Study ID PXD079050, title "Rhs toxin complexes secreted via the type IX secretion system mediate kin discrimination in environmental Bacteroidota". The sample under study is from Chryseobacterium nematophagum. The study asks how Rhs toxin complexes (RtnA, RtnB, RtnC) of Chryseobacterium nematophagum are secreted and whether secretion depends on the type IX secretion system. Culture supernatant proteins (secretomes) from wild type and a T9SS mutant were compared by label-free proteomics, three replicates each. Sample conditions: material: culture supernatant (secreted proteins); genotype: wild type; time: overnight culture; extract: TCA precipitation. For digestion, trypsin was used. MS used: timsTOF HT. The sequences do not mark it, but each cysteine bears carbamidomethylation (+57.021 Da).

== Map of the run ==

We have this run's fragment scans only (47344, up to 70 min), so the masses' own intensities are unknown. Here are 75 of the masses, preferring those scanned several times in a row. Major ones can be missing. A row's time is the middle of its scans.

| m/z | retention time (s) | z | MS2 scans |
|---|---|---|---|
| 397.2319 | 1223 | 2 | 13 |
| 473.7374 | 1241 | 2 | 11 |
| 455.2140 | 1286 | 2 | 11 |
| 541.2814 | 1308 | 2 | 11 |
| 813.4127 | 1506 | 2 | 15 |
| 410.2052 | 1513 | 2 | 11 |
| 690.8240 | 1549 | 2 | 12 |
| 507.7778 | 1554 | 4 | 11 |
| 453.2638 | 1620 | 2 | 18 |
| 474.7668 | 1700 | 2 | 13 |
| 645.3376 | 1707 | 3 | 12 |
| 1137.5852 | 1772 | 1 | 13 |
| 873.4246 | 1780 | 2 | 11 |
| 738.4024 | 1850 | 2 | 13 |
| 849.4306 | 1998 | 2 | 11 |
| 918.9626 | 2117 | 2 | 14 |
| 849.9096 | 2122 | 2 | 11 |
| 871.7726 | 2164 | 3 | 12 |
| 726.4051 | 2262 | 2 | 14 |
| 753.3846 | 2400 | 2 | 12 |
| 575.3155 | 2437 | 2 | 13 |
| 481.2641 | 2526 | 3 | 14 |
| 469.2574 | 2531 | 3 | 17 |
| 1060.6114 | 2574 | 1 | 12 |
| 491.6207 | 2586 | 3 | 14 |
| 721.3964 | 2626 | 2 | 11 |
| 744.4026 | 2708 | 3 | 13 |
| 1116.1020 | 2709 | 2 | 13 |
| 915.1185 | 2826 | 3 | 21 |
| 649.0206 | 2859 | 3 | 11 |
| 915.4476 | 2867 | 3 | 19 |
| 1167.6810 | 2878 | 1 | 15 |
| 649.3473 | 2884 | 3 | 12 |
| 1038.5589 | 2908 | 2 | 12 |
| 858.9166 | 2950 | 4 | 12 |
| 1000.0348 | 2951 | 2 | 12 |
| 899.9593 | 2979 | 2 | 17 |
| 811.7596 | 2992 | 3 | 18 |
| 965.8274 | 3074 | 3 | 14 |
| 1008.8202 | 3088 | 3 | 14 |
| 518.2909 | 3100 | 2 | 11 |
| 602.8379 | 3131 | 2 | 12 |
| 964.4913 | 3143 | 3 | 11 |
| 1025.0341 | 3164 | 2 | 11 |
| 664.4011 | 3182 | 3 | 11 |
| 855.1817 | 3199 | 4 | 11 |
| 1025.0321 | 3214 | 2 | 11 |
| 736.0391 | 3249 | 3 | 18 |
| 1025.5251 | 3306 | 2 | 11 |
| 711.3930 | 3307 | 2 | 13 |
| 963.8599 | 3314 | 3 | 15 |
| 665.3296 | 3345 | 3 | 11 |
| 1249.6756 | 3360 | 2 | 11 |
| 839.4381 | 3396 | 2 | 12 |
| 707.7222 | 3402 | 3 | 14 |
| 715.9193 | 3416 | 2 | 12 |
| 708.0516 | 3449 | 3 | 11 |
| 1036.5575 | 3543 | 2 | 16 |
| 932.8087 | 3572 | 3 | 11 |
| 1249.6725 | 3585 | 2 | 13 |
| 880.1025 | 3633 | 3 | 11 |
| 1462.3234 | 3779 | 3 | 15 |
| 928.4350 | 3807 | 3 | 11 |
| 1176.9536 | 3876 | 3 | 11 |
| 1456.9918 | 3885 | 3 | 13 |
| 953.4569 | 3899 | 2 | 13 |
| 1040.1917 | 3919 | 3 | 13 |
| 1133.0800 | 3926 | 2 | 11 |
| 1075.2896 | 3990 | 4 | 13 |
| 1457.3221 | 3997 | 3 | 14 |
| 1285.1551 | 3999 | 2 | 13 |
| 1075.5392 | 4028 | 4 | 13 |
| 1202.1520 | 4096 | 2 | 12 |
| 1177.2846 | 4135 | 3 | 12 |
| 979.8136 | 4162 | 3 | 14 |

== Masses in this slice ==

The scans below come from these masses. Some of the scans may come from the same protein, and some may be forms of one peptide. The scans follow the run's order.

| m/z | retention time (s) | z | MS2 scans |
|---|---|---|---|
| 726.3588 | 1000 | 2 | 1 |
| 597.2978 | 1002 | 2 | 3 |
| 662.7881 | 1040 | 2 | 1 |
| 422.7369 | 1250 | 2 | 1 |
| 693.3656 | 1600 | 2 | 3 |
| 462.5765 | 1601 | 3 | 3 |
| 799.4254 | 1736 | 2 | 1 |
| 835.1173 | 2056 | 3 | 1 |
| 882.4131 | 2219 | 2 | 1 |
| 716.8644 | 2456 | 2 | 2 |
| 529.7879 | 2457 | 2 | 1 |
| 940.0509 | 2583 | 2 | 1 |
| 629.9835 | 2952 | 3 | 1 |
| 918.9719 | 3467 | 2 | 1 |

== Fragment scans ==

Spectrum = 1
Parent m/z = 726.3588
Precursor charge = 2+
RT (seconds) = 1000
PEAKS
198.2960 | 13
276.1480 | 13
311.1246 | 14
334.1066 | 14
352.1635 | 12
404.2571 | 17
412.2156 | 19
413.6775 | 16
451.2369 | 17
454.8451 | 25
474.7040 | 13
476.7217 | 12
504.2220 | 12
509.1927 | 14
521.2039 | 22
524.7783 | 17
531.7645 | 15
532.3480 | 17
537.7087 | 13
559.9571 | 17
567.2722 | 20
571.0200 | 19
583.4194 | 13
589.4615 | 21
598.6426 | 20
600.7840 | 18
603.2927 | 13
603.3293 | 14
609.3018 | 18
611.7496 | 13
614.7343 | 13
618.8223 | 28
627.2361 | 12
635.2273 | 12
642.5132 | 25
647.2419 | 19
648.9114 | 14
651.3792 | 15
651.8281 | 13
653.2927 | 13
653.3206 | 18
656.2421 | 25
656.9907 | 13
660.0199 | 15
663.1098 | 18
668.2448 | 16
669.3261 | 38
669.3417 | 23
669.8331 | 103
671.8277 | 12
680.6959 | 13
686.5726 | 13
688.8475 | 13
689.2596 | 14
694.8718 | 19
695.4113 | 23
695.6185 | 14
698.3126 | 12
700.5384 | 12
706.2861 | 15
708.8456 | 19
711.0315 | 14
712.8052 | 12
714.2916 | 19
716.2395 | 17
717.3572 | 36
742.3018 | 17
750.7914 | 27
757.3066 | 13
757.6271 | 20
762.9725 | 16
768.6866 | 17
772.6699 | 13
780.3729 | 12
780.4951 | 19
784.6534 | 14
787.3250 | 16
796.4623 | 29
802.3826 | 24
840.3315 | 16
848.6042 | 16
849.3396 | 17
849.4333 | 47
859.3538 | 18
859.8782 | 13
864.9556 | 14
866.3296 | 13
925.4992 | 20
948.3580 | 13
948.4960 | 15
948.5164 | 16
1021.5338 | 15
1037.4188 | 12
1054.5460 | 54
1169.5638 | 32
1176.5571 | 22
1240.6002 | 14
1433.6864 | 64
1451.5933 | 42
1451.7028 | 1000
Matched peaks:
404.26: y3 +KEK
532.35: y4 +K
695.41: y5 +Y
796.46: y6 +T
925.50: y7 +Q(deam)
1054.55: y8 +E
1169.56: y9 +D
1240.60: y10 +A
669.33: y11 2+ +P
656.24: b7
757.31: b8 +T
1176.56: b11 +YKK
653.29: b12 2+ +E
688.85: y12-H2O 2+
509.19: b6-H2O
717.36: p-H2O 2+
1451.70: p
Putative IDs:
1. GGPADEQ(deam)TYKKEK: 90%

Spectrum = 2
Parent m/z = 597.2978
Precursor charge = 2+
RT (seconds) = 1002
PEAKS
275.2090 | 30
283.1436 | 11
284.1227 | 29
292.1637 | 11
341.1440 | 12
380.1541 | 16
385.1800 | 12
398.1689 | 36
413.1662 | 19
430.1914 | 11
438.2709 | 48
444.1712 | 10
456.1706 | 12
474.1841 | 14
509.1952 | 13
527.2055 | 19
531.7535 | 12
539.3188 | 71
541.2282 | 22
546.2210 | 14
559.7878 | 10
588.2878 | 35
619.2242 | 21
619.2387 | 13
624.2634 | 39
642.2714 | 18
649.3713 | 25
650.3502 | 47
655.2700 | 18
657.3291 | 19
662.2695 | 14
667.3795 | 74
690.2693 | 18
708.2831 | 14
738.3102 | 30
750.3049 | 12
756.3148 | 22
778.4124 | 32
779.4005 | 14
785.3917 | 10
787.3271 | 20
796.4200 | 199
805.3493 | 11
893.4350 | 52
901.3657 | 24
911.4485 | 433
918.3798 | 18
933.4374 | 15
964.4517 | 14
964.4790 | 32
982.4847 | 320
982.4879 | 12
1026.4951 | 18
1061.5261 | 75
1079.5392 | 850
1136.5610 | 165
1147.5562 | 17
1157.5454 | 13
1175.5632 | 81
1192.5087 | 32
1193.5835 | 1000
Against scan 1, the neutral mass is about 258.12 Da lighter. Moved by the same mass: scan 1's y7 to 667.38 (y5 here), y8 to 796.42 (y6 here), y9 to 911.45 (y7 here), y10 to 982.48 (y8 here).
Matched peaks:
275.21: y2 +KK
438.27: y3 +Y
539.32: y4 +T
667.38: y5 +Q
796.42: y6 +E
911.45: y7 +D
982.48: y8 +A
1079.54: y9 +P
1136.56: y10 +G
283.14: b4
398.17: b5 +D
527.21: b6 +E
655.27: b7 +Q
756.31: b8 +T
649.37: y5-H2O
650.35: y5-NH3
778.41: y6-H2O
779.40: y6-NH3
893.44: y7-H2O
964.48: y8-H2O
1061.53: y9-H2O
531.75: y9-NH3 2+
380.15: b5-H2O
509.20: b6-H2O
738.31: b8-H2O
901.37: b9-H2O
588.29: p-H2O 2+
1193.58: p
284.12: internal-PAD
292.16: internal-YK
341.14: internal-GPAD
413.17: internal-PADE
444.17: internal-ADEQ
474.18: internal-DEQT
541.23: internal-PADEQ
642.27: internal-PADEQT
Putative IDs:
1. GGPADEQTYKK: 99%

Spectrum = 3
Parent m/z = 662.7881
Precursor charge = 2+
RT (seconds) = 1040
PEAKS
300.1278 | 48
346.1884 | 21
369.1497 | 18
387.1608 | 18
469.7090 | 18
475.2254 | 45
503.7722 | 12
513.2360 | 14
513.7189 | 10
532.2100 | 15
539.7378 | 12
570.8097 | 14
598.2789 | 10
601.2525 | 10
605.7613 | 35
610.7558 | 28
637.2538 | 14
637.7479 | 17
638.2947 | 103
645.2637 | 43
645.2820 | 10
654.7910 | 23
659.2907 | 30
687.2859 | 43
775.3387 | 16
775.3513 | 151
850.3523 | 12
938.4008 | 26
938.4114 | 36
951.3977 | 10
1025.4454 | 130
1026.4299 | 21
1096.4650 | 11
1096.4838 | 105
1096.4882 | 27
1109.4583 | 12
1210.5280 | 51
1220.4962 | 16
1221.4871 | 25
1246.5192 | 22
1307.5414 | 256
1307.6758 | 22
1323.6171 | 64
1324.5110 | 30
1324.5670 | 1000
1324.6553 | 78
Matched peaks:
346.19: y3 +GNR
475.23: y4 +Q(deam)
638.29: y5 +Y
775.35: y6 +H
938.41: y7 +Y
469.71: y7 2+
1025.45: y8 +S
1096.48: y9 +A
1210.53: y10 +N
605.76: y10 2+
300.13: b3 +NNA
387.16: b4 +S
687.29: b6 +YH
850.35: b7 +Y
539.74: y9-H2O 2+
369.15: b4-H2O
532.21: b5-H2O
659.29: a6
1324.57: p
Putative IDs:
1. NNASYHYQ(deam)GNR: 90%
2. NNASYHYQGN(deam)R: 5%

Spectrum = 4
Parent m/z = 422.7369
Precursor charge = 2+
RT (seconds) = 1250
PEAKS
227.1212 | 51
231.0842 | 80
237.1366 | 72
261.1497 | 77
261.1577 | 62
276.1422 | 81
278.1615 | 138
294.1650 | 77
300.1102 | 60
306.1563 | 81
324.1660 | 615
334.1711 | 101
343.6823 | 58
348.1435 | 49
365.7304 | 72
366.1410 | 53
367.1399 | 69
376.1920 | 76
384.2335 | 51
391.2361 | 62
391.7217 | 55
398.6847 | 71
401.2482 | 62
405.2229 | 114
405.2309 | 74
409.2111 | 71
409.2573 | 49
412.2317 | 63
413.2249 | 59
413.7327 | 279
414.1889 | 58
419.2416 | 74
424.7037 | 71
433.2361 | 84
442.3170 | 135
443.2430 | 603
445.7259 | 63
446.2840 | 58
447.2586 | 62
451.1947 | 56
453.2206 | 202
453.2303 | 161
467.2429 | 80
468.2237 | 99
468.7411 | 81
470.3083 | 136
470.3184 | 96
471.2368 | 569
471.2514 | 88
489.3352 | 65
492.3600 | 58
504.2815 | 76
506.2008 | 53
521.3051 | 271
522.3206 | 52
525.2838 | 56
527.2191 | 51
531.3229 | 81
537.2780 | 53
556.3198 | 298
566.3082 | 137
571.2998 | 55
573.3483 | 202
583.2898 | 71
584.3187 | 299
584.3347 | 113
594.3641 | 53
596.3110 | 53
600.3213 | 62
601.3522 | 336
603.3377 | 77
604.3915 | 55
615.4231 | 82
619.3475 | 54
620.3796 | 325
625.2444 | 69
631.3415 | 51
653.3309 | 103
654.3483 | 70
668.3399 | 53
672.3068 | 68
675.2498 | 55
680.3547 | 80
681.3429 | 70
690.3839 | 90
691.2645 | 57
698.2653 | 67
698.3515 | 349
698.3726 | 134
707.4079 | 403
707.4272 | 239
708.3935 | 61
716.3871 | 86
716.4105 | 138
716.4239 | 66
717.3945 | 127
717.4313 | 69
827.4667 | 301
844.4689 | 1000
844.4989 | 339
Matched peaks:
261.16: y2 +NK
521.31: y4 +FL
620.38: y5 +V
707.41: y6 +S
324.17: b3 +HSV
471.24: b4 +F
584.32: b5 +L
698.37: b6 +N
504.28: y4-NH3
690.38: y6-NH3
306.16: b3-H2O
453.22: b4-H2O
566.31: b5-H2O
680.35: b6-H2O
681.34: b6-NH3
443.24: a4
413.73: p-H2O 2+
844.47: p
447.26: internal-SVFL
Putative IDs:
1. HSVFLNK: 99%

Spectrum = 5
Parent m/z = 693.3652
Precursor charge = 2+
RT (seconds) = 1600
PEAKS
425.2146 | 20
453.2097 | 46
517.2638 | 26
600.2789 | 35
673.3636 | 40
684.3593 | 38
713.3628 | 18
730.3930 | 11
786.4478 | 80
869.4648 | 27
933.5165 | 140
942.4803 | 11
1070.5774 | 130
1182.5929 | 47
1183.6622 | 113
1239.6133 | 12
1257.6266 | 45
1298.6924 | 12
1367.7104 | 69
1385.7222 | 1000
Matched peaks:
517.26: y5
673.36: y6 +R
786.45: y7 +I
933.52: y8 +F
1070.58: y9 +H
1183.66: y10 +L
1298.69: y11 +D
453.21: b4
600.28: b5 +F
713.36: b6 +I
869.46: b7 +R
1182.59: b10 +PTD
1239.61: b11 +G
425.21: a4
684.36: p-H2O 2+
1385.72: p
Putative IDs:
1. SDLHFIRPTDGK: 99%

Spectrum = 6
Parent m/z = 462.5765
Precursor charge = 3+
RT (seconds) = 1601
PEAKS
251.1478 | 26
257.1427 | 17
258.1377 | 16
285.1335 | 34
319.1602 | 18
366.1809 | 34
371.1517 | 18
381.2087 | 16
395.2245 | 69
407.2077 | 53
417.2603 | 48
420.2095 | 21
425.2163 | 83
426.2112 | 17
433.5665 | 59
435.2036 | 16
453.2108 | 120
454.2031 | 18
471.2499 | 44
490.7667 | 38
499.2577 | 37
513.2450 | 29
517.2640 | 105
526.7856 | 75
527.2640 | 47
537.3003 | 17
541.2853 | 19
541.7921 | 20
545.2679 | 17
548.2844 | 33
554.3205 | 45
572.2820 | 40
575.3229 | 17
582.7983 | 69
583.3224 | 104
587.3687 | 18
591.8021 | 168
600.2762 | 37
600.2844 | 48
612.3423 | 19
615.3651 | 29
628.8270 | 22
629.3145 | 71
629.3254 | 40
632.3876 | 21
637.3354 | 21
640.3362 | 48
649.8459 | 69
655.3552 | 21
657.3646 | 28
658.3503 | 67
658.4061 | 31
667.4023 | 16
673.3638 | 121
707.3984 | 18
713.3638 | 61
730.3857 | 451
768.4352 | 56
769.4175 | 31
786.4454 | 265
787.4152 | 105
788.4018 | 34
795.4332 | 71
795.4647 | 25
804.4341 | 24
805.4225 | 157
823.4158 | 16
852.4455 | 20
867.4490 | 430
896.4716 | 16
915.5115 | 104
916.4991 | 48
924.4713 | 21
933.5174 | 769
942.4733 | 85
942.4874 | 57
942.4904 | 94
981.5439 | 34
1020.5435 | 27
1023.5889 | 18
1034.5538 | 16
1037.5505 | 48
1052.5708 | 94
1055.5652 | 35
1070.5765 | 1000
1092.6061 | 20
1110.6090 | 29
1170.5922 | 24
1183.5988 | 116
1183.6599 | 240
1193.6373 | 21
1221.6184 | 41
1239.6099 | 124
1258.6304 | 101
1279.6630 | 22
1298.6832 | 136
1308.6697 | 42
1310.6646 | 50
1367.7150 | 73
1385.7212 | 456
The same neutral mass as scan 5, at another charge and at about the same time. The peaks in common include that scan's b11, y5, y6, y7, y8, y9, y10 and y11.
Matched peaks:
319.16: y3 +DGK
420.21: y4 +T
517.26: y5 +P
673.36: y6 +R
786.45: y7 +I
933.52: y8 +F
1070.58: y9 +H
1183.66: y10 +L
395.22: y10 3+
1298.68: y11 +D
649.85: y11 2+
433.57: y11 3+
453.21: b4
600.28: b5 +F
713.36: b6 +I
591.80: b10 2+
1239.61: b11 +G
499.26: y5-H2O
655.36: y6-H2O
768.44: y7-H2O
769.42: y7-NH3
915.51: y8-H2O
916.50: y8-NH3
1052.57: y9-H2O
526.79: y9-H2O 2+
583.32: y10-H2O 2+
435.20: b4-H2O
852.45: b7-NH3
582.80: b10-H2O 2+
1221.62: b11-H2O
425.22: a4
572.28: a5
1385.72: p
285.13: internal-HF
366.18: internal-DLH
417.26: internal-FIR
513.25: internal-DLHF
554.32: internal-HFIR
Putative IDs:
1. SDLHFIRPTDGK: 99%

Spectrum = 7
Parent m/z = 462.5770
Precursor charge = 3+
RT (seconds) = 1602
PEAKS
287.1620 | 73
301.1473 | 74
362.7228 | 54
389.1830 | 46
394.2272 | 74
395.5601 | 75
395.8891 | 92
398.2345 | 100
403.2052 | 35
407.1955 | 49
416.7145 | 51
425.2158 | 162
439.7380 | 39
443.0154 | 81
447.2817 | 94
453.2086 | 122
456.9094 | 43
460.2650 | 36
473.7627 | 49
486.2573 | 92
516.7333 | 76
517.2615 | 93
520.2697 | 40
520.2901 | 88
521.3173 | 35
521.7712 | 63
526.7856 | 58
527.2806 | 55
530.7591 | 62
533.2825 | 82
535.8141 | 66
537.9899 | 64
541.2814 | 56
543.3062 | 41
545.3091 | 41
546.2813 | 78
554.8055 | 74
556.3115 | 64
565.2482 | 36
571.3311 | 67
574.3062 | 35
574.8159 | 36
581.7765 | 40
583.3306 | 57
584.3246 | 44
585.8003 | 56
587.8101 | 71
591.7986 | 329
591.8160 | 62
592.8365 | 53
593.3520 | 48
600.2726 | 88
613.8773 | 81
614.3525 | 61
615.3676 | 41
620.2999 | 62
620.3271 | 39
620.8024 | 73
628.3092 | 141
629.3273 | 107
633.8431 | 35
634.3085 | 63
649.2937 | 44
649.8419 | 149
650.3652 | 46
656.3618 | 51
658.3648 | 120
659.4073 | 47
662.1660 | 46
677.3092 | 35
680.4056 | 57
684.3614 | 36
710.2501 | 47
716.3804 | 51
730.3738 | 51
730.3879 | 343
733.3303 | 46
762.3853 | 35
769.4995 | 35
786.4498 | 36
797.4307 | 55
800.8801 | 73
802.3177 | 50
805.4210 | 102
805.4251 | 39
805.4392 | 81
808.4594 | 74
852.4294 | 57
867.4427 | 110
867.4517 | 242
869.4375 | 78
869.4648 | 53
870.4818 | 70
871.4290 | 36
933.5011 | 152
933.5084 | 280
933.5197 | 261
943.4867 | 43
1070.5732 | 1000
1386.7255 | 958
Same precursor as scan 6 and at about the same time. Shared peaks include that scan's b4, b5, b10 2+, y5, y7, y8, y9 and y11 2+.
Matched peaks:
517.26: y5
786.45: y7 +IR
933.52: y8 +F
1070.57: y9 +H
649.84: y11 2+ +DL
453.21: b4
600.27: b5 +F
869.46: b7 +IR
591.80: b10 2+ +PTD
620.30: b11 2+ +G
301.15: y3-H2O
526.79: y9-H2O 2+
527.28: y9-NH3 2+
583.33: y10-H2O 2+
852.43: b7-NH3
425.22: a4
456.91: p-NH3 3+
620.80: b11 2+ isotope
Putative IDs:
1. SDLHFIRPTDGK: 99%

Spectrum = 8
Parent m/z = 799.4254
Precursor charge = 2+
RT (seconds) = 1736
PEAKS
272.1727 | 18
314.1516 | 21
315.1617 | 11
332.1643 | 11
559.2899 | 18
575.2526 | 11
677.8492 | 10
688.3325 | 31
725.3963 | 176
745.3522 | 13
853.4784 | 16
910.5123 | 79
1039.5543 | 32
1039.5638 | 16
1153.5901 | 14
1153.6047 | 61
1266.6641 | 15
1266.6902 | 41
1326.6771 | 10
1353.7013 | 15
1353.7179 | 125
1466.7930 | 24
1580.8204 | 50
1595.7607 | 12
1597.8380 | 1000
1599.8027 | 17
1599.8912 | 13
Matched peaks:
272.17: y2 +PR
725.40: y6
853.48: y7 +K
910.51: y8 +G
1039.55: y9 +E
1153.59: y10 +N
1266.69: y11 +L
1353.72: y12 +S
1466.79: y13 +I
332.16: b3 +MIS
559.29: b5 +LN
688.33: b6 +E
745.35: b7 +G
1326.68: b12
314.15: b3-H2O
1597.84: p
Putative IDs:
1. MISLNEGKPVQEPR: 99%

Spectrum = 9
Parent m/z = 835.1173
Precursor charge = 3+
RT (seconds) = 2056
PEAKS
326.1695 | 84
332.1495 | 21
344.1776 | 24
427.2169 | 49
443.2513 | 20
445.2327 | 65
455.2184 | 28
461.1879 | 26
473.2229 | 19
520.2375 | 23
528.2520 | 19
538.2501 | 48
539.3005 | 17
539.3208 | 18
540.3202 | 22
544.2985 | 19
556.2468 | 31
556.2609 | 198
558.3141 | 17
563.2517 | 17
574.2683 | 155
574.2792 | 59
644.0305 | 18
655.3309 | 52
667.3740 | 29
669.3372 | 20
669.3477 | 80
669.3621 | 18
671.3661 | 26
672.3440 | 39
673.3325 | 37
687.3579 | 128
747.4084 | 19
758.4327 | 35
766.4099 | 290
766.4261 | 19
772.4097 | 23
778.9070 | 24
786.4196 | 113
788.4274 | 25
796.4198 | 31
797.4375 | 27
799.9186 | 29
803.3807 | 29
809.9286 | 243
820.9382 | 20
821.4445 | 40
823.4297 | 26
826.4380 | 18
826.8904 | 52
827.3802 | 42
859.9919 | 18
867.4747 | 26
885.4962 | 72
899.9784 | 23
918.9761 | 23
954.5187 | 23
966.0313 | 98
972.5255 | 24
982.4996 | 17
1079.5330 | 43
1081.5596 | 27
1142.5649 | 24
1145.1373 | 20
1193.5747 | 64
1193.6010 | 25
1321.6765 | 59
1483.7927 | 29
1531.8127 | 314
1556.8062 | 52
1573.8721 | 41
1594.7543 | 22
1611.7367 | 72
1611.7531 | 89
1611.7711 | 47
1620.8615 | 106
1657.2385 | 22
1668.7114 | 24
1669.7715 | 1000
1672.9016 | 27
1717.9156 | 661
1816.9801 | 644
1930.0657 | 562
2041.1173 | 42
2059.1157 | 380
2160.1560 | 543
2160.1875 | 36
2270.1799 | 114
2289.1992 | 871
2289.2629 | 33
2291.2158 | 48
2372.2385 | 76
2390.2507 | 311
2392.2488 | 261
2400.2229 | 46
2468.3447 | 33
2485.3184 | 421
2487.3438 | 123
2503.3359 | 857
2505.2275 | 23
Relative to scan 2, the neutral mass is about 1309.75 Da heavier. Shared peaks include scan 2's y4, y5, y6, y8 and y9.
Matched peaks:
539.32: y4
667.37: y5 +Q
796.42: y6 +E
982.50: y8 +AD
1079.53: y9 +P
1193.57: y11 +GG
1321.68: y12 +K
1531.81: y14 +PL
766.41: y14 2+
809.93: y15 2+ +S
1717.92: y16 +V
1816.98: y17 +V
1930.07: y18 +L
2059.12: y19 +E
2160.16: y20 +T
2289.20: y21 +E
2390.25: y22 +T
344.18: b3 +LTE
445.23: b4 +T
574.27: b5 +E
687.36: b6 +L
786.42: b7 +V
885.50: b8 +V
972.53: b9 +S
918.98: b18 2+
899.98: y17-H2O 2+
2041.12: y19-H2O
2372.24: y22-H2O
326.17: b3-H2O
427.22: b4-H2O
556.26: b5-H2O
669.35: b6-H2O
867.47: b8-H2O
954.52: b9-H2O
788.43: b16-NH3 2+
758.43: a7
2503.34: p
443.25: internal-TELV
461.19: internal-TETE
473.22: internal-ETEL
Putative IDs:
1. LTETELVVSPLKGGPADEQTYKK: 99%

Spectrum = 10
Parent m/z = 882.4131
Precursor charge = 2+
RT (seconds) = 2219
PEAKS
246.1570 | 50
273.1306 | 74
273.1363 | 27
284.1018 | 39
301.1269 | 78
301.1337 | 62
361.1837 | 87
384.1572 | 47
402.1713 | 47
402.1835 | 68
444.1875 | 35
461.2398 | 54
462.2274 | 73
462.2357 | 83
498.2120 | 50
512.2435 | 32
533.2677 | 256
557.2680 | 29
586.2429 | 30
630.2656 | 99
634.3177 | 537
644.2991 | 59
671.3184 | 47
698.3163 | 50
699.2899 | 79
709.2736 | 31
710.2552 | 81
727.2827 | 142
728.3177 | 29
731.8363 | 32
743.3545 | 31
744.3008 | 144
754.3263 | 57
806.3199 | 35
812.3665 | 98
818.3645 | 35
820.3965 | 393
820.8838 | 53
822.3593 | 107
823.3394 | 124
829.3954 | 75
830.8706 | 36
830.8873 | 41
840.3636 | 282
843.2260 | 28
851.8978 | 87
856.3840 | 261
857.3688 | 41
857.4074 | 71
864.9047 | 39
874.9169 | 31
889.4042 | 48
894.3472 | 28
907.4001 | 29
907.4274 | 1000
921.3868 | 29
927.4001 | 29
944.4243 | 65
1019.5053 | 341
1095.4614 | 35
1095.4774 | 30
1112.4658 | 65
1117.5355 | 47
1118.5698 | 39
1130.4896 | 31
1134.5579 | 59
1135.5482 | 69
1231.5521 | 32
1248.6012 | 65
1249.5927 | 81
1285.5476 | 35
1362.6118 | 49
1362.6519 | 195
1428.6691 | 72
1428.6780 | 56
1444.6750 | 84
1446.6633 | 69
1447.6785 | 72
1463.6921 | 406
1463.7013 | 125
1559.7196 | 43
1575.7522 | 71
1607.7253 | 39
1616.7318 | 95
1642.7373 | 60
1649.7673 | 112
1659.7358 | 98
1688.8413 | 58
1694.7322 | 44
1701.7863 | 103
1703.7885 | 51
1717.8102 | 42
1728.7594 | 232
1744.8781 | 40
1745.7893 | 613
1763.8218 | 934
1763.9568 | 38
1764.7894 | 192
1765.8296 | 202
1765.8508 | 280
Matched peaks:
246.16: y2 +AR
361.18: y3 +D
462.23: y4 +T
533.27: y5 +A
634.32: y6 +T
820.40: y7 +W
907.43: y8 +S
1134.56: y10 +NI
1248.60: y11 +N
1362.65: y12 +N
1463.69: y13 +T
1649.77: y14 +W
301.13: b2 +NW
630.27: b5 +TNN
744.30: b6 +N
944.42: b8 +IS
1231.55: b10 +WT
402.18: y7-NH3 2+
1117.54: y10-NH3
1446.66: y13-NH3
284.10: b2-NH3
498.21: b4-H2O
727.28: b6-NH3
840.36: b7-NH3
927.40: b8-NH3
273.14: a2
1763.82: p
444.19: internal-TNNN
1447.68: y13-NH3 isotope
Putative IDs:
1. NWTNNNISWTATDAR: 99%

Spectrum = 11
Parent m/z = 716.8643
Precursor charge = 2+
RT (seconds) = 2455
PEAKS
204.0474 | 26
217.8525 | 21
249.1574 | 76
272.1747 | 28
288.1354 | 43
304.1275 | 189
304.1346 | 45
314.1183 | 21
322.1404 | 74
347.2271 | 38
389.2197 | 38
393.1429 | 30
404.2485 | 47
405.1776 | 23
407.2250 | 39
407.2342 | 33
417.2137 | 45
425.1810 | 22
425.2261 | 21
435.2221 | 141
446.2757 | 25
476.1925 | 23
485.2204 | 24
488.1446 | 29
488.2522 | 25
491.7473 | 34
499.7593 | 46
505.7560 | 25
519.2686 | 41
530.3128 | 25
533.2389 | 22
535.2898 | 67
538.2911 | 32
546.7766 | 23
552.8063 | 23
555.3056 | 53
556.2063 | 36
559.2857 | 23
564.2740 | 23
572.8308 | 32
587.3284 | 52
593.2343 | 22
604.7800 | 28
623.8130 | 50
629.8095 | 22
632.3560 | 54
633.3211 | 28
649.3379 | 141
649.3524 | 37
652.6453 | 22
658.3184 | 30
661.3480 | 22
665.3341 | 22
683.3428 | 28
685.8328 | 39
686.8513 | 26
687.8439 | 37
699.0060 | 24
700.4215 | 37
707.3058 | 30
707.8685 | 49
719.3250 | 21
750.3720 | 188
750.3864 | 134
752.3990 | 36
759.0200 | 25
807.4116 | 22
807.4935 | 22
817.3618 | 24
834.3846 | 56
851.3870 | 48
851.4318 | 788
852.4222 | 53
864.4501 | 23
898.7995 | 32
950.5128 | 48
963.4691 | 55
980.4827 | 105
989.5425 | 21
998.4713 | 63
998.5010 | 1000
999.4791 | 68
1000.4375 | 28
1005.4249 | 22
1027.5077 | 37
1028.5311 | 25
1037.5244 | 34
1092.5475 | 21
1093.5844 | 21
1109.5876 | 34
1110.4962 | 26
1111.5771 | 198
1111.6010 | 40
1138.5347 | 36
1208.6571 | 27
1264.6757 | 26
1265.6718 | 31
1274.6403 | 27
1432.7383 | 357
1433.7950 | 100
Matched peaks:
347.23: y3 +SIK
404.25: y4 +G
535.29: y5 +M
649.34: y6 +N
750.39: y7 +T
851.43: y8 +T
998.50: y9 +F
499.76: y9 2+
1111.58: y10 +I
1274.64: y11 +Y
322.14: b3 +GTY
435.22: b4 +I
683.34: b6 +FT
980.48: y9-H2O
1093.58: y10-H2O
304.13: b3-H2O
417.21: b4-H2O
564.27: b5-H2O
665.33: b6-H2O
707.87: p-H2O 2+
Putative IDs:
1. GTYIFTTNMGSIK: 99%

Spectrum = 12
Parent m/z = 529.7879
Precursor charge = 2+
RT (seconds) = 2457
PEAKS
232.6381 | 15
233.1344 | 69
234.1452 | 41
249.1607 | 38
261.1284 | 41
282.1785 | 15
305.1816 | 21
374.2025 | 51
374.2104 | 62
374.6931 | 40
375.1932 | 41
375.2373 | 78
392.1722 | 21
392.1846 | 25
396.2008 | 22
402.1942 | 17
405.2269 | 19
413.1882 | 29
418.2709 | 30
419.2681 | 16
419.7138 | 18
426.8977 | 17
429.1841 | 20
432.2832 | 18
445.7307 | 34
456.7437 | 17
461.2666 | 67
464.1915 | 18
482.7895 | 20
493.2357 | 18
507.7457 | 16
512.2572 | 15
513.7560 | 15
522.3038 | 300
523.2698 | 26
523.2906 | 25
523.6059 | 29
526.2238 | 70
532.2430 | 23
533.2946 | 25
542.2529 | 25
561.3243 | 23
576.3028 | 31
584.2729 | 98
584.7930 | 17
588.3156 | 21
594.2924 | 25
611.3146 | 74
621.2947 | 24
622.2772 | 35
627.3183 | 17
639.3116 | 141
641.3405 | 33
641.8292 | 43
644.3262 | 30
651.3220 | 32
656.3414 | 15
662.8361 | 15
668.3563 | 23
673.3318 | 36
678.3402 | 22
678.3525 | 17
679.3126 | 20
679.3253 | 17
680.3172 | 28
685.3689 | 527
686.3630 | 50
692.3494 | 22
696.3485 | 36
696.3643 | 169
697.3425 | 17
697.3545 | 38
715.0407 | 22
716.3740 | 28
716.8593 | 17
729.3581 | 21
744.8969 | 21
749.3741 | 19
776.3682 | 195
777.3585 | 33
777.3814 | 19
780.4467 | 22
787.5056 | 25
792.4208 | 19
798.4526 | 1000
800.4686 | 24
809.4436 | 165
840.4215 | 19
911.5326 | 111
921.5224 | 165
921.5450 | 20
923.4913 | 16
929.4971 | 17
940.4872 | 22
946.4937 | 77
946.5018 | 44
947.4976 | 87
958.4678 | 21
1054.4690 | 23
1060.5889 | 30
Matched peaks:
375.24: y3 +VTR
522.30: y4 +F
685.37: y5 +Y
798.45: y6 +L
911.53: y7 +I
261.13: b2 +M(ox)I
374.21: b3 +L
780.45: y6-H2O
233.13: a2
523.29: internal-LYFV
Putative IDs:
1. M(ox)ILYFVTR: 99%

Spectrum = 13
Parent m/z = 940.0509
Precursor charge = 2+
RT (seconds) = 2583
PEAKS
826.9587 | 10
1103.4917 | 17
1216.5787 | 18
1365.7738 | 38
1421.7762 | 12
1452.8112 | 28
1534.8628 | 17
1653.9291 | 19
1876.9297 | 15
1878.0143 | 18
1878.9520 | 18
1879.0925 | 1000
Matched peaks:
1365.77: y12
1452.81: y13 +S
826.96: y15 2+ +SI
1421.78: b13
1534.86: b14 +L
1879.09: p
Putative IDs:
1. LLSISPNPIKNDELVVK: 90%

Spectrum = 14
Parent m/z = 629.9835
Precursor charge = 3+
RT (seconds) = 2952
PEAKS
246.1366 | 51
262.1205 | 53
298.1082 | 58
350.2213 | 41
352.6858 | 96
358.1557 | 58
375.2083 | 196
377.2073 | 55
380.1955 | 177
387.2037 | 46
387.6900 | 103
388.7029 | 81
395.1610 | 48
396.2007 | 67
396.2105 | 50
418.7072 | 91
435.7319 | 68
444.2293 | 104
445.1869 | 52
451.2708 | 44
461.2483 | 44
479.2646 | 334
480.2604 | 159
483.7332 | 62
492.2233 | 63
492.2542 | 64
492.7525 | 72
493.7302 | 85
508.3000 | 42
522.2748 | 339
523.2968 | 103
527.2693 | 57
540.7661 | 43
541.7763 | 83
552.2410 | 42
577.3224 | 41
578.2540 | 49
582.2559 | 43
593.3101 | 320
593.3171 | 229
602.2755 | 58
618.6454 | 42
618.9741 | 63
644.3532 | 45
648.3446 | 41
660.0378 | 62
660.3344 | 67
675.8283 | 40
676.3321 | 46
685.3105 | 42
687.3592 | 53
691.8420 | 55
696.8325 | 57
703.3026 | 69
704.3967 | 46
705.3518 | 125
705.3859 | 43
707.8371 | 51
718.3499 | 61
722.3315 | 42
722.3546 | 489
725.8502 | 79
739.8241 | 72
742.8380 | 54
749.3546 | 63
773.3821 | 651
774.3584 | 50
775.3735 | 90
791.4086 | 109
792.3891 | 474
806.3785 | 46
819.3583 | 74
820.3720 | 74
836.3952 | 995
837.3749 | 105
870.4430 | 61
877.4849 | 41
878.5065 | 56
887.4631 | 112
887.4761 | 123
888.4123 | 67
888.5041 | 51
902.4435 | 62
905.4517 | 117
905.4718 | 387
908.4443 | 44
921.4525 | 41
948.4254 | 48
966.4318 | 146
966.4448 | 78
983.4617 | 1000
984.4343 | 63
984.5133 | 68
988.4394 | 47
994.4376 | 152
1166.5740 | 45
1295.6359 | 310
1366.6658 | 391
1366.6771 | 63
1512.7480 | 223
Matched peaks:
375.21: y3 +PMK
522.27: y4 +F
593.31: y5 +A
722.35: y6 +E
836.40: y7 +N
418.71: y7 2+
983.46: y8 +F
380.20: b3 +EHI
479.26: b4 +V
705.35: b6 +PQ(deam)
792.39: b7 +S
905.47: b8 +L
1166.57: b10 +FN
1295.64: b11 +E
1366.67: b12 +A
819.36: y7-NH3
966.44: y8-NH3
696.83: y12-NH3 2+
461.25: b4-H2O
687.36: b6-H2O
775.37: b7-NH3
387.69: b7-H2O 2+
887.46: b8-H2O
444.23: b8-H2O 2+
262.12: internal-FN
350.22: internal-HIV
Putative IDs:
1. EHIVPQ(deam)SLFNEAFPMK: 95%

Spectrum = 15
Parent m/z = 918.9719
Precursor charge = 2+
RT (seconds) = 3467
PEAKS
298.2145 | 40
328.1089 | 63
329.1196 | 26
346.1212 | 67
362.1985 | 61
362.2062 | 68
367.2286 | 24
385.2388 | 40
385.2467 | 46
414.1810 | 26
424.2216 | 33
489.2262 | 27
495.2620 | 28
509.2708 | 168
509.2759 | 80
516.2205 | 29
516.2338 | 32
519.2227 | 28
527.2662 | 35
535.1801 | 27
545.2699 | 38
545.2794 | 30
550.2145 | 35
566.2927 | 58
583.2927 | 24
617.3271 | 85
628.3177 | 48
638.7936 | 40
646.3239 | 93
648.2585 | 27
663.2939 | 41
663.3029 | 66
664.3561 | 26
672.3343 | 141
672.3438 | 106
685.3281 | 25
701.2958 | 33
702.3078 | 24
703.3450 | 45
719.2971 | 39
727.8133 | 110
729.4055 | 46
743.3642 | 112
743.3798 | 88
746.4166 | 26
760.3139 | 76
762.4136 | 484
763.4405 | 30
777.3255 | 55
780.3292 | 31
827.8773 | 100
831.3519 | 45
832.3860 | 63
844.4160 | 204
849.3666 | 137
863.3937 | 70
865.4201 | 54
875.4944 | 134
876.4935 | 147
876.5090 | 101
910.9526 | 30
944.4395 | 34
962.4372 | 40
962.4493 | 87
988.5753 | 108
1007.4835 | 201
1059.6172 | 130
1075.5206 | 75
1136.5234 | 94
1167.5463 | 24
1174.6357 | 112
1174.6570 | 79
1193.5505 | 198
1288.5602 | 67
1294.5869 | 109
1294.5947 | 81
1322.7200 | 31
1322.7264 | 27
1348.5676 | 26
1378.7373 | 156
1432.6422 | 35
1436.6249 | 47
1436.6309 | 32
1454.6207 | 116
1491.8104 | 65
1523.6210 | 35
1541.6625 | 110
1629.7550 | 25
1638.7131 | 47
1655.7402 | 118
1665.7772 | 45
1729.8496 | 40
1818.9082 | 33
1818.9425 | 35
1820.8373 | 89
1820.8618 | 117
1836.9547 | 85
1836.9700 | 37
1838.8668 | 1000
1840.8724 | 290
Matched peaks:
1174.64: y12
1378.74: y14 +GF
1491.81: y15 +I
746.42: y15 2+
346.12: b3 +CNA
516.22: b5 +IG
663.29: b6 +F
328.11: b3-H2O
Putative IDs:
1. CNAIGFSGADGNLITAKK: 60%
Apparently also in the isolation window: LALSCTGEYTAYFGGTK (2+, m/z 919.94): b3 298.21, y4 362.21, b4 385.25, y5 509.28, b5 545.28, b6 646.32, y6 672.33, b7 703.35, y7 743.38, b8 832.39, y9 1007.48, y10 1136.52, b11 1167.55, y11 1193.55, y12 1294.59, y13 1454.62, y14 1541.66

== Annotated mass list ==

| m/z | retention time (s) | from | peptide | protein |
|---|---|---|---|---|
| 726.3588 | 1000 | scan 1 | GGPADEQ(deam)TYKKEK | Lipocalin-like domain-containing protein (A0A3M7L8D5) |
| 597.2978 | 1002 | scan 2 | GGPADEQTYKK | Lipocalin-like domain-containing protein (A0A3M7L8D5) |
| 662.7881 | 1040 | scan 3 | NNASYHYQ(deam)GNR (site uncertain) | T9SS C-terminal target domain-containing protein (A0A3M7LCD2) |
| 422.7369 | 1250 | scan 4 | HSVFLNK | Class I SAM-dependent methyltransferase (A0A3M7L794) |
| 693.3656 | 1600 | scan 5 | SDLHFIRPTDGK | T9SS C-terminal target domain-containing protein (A0A3M7LCD2) |
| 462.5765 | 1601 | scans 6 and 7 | SDLHFIRPTDGK | T9SS C-terminal target domain-containing protein (A0A3M7LCD2) |
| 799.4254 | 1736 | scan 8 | MISLNEGKPVQEPR | S9 family peptidase (A0A3M7L8B7) |
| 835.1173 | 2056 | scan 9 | LTETELVVSPLKGGPADEQTYKK | Lipocalin-like domain-containing protein (A0A3M7L8D5) |
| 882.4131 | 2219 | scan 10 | NWTNNNISWTATDAR | T9SS C-terminal target domain-containing protein (A0A3M7LCD2) |
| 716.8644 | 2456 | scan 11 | GTYIFTTNMGSIK | T9SS C-terminal target domain-containing protein (A0A3M7LCD2) |
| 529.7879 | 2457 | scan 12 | M(ox)ILYFVTR | T9SS C-terminal target domain-containing protein (A0A3M7LCD2) |
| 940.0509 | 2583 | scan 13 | LLSISPNPIKNDELVVK | T9SS C-terminal target domain-containing protein (A0A3M7LCD2) |
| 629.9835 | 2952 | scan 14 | EHIVPQ(deam)SLFNEAFPMK | T9SS C-terminal target domain-containing protein (A0A3M7LCD2) |
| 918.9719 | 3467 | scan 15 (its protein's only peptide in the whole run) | CNAIGFSGADGNLITAKK (uncertain) | argB, if the peptide is right (rests on one peptide) |

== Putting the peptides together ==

- Scans 1, 2 and 9: 3 peptides of Lipocalin-like domain-containing protein (D1632_15895, A0A3M7L8D5). These scans cover residues 118-142 of its 142 residues.
- Scans 3, 5, 6, 7, 10, 11, 12, 13 and 14: 7 peptides of T9SS C-terminal target domain-containing protein (D1632_05325, A0A3M7LCD2). These scans cover residues 112-139, 191-198, 245-255, 394-408, 520-536 and 577-589 of its 593 residues.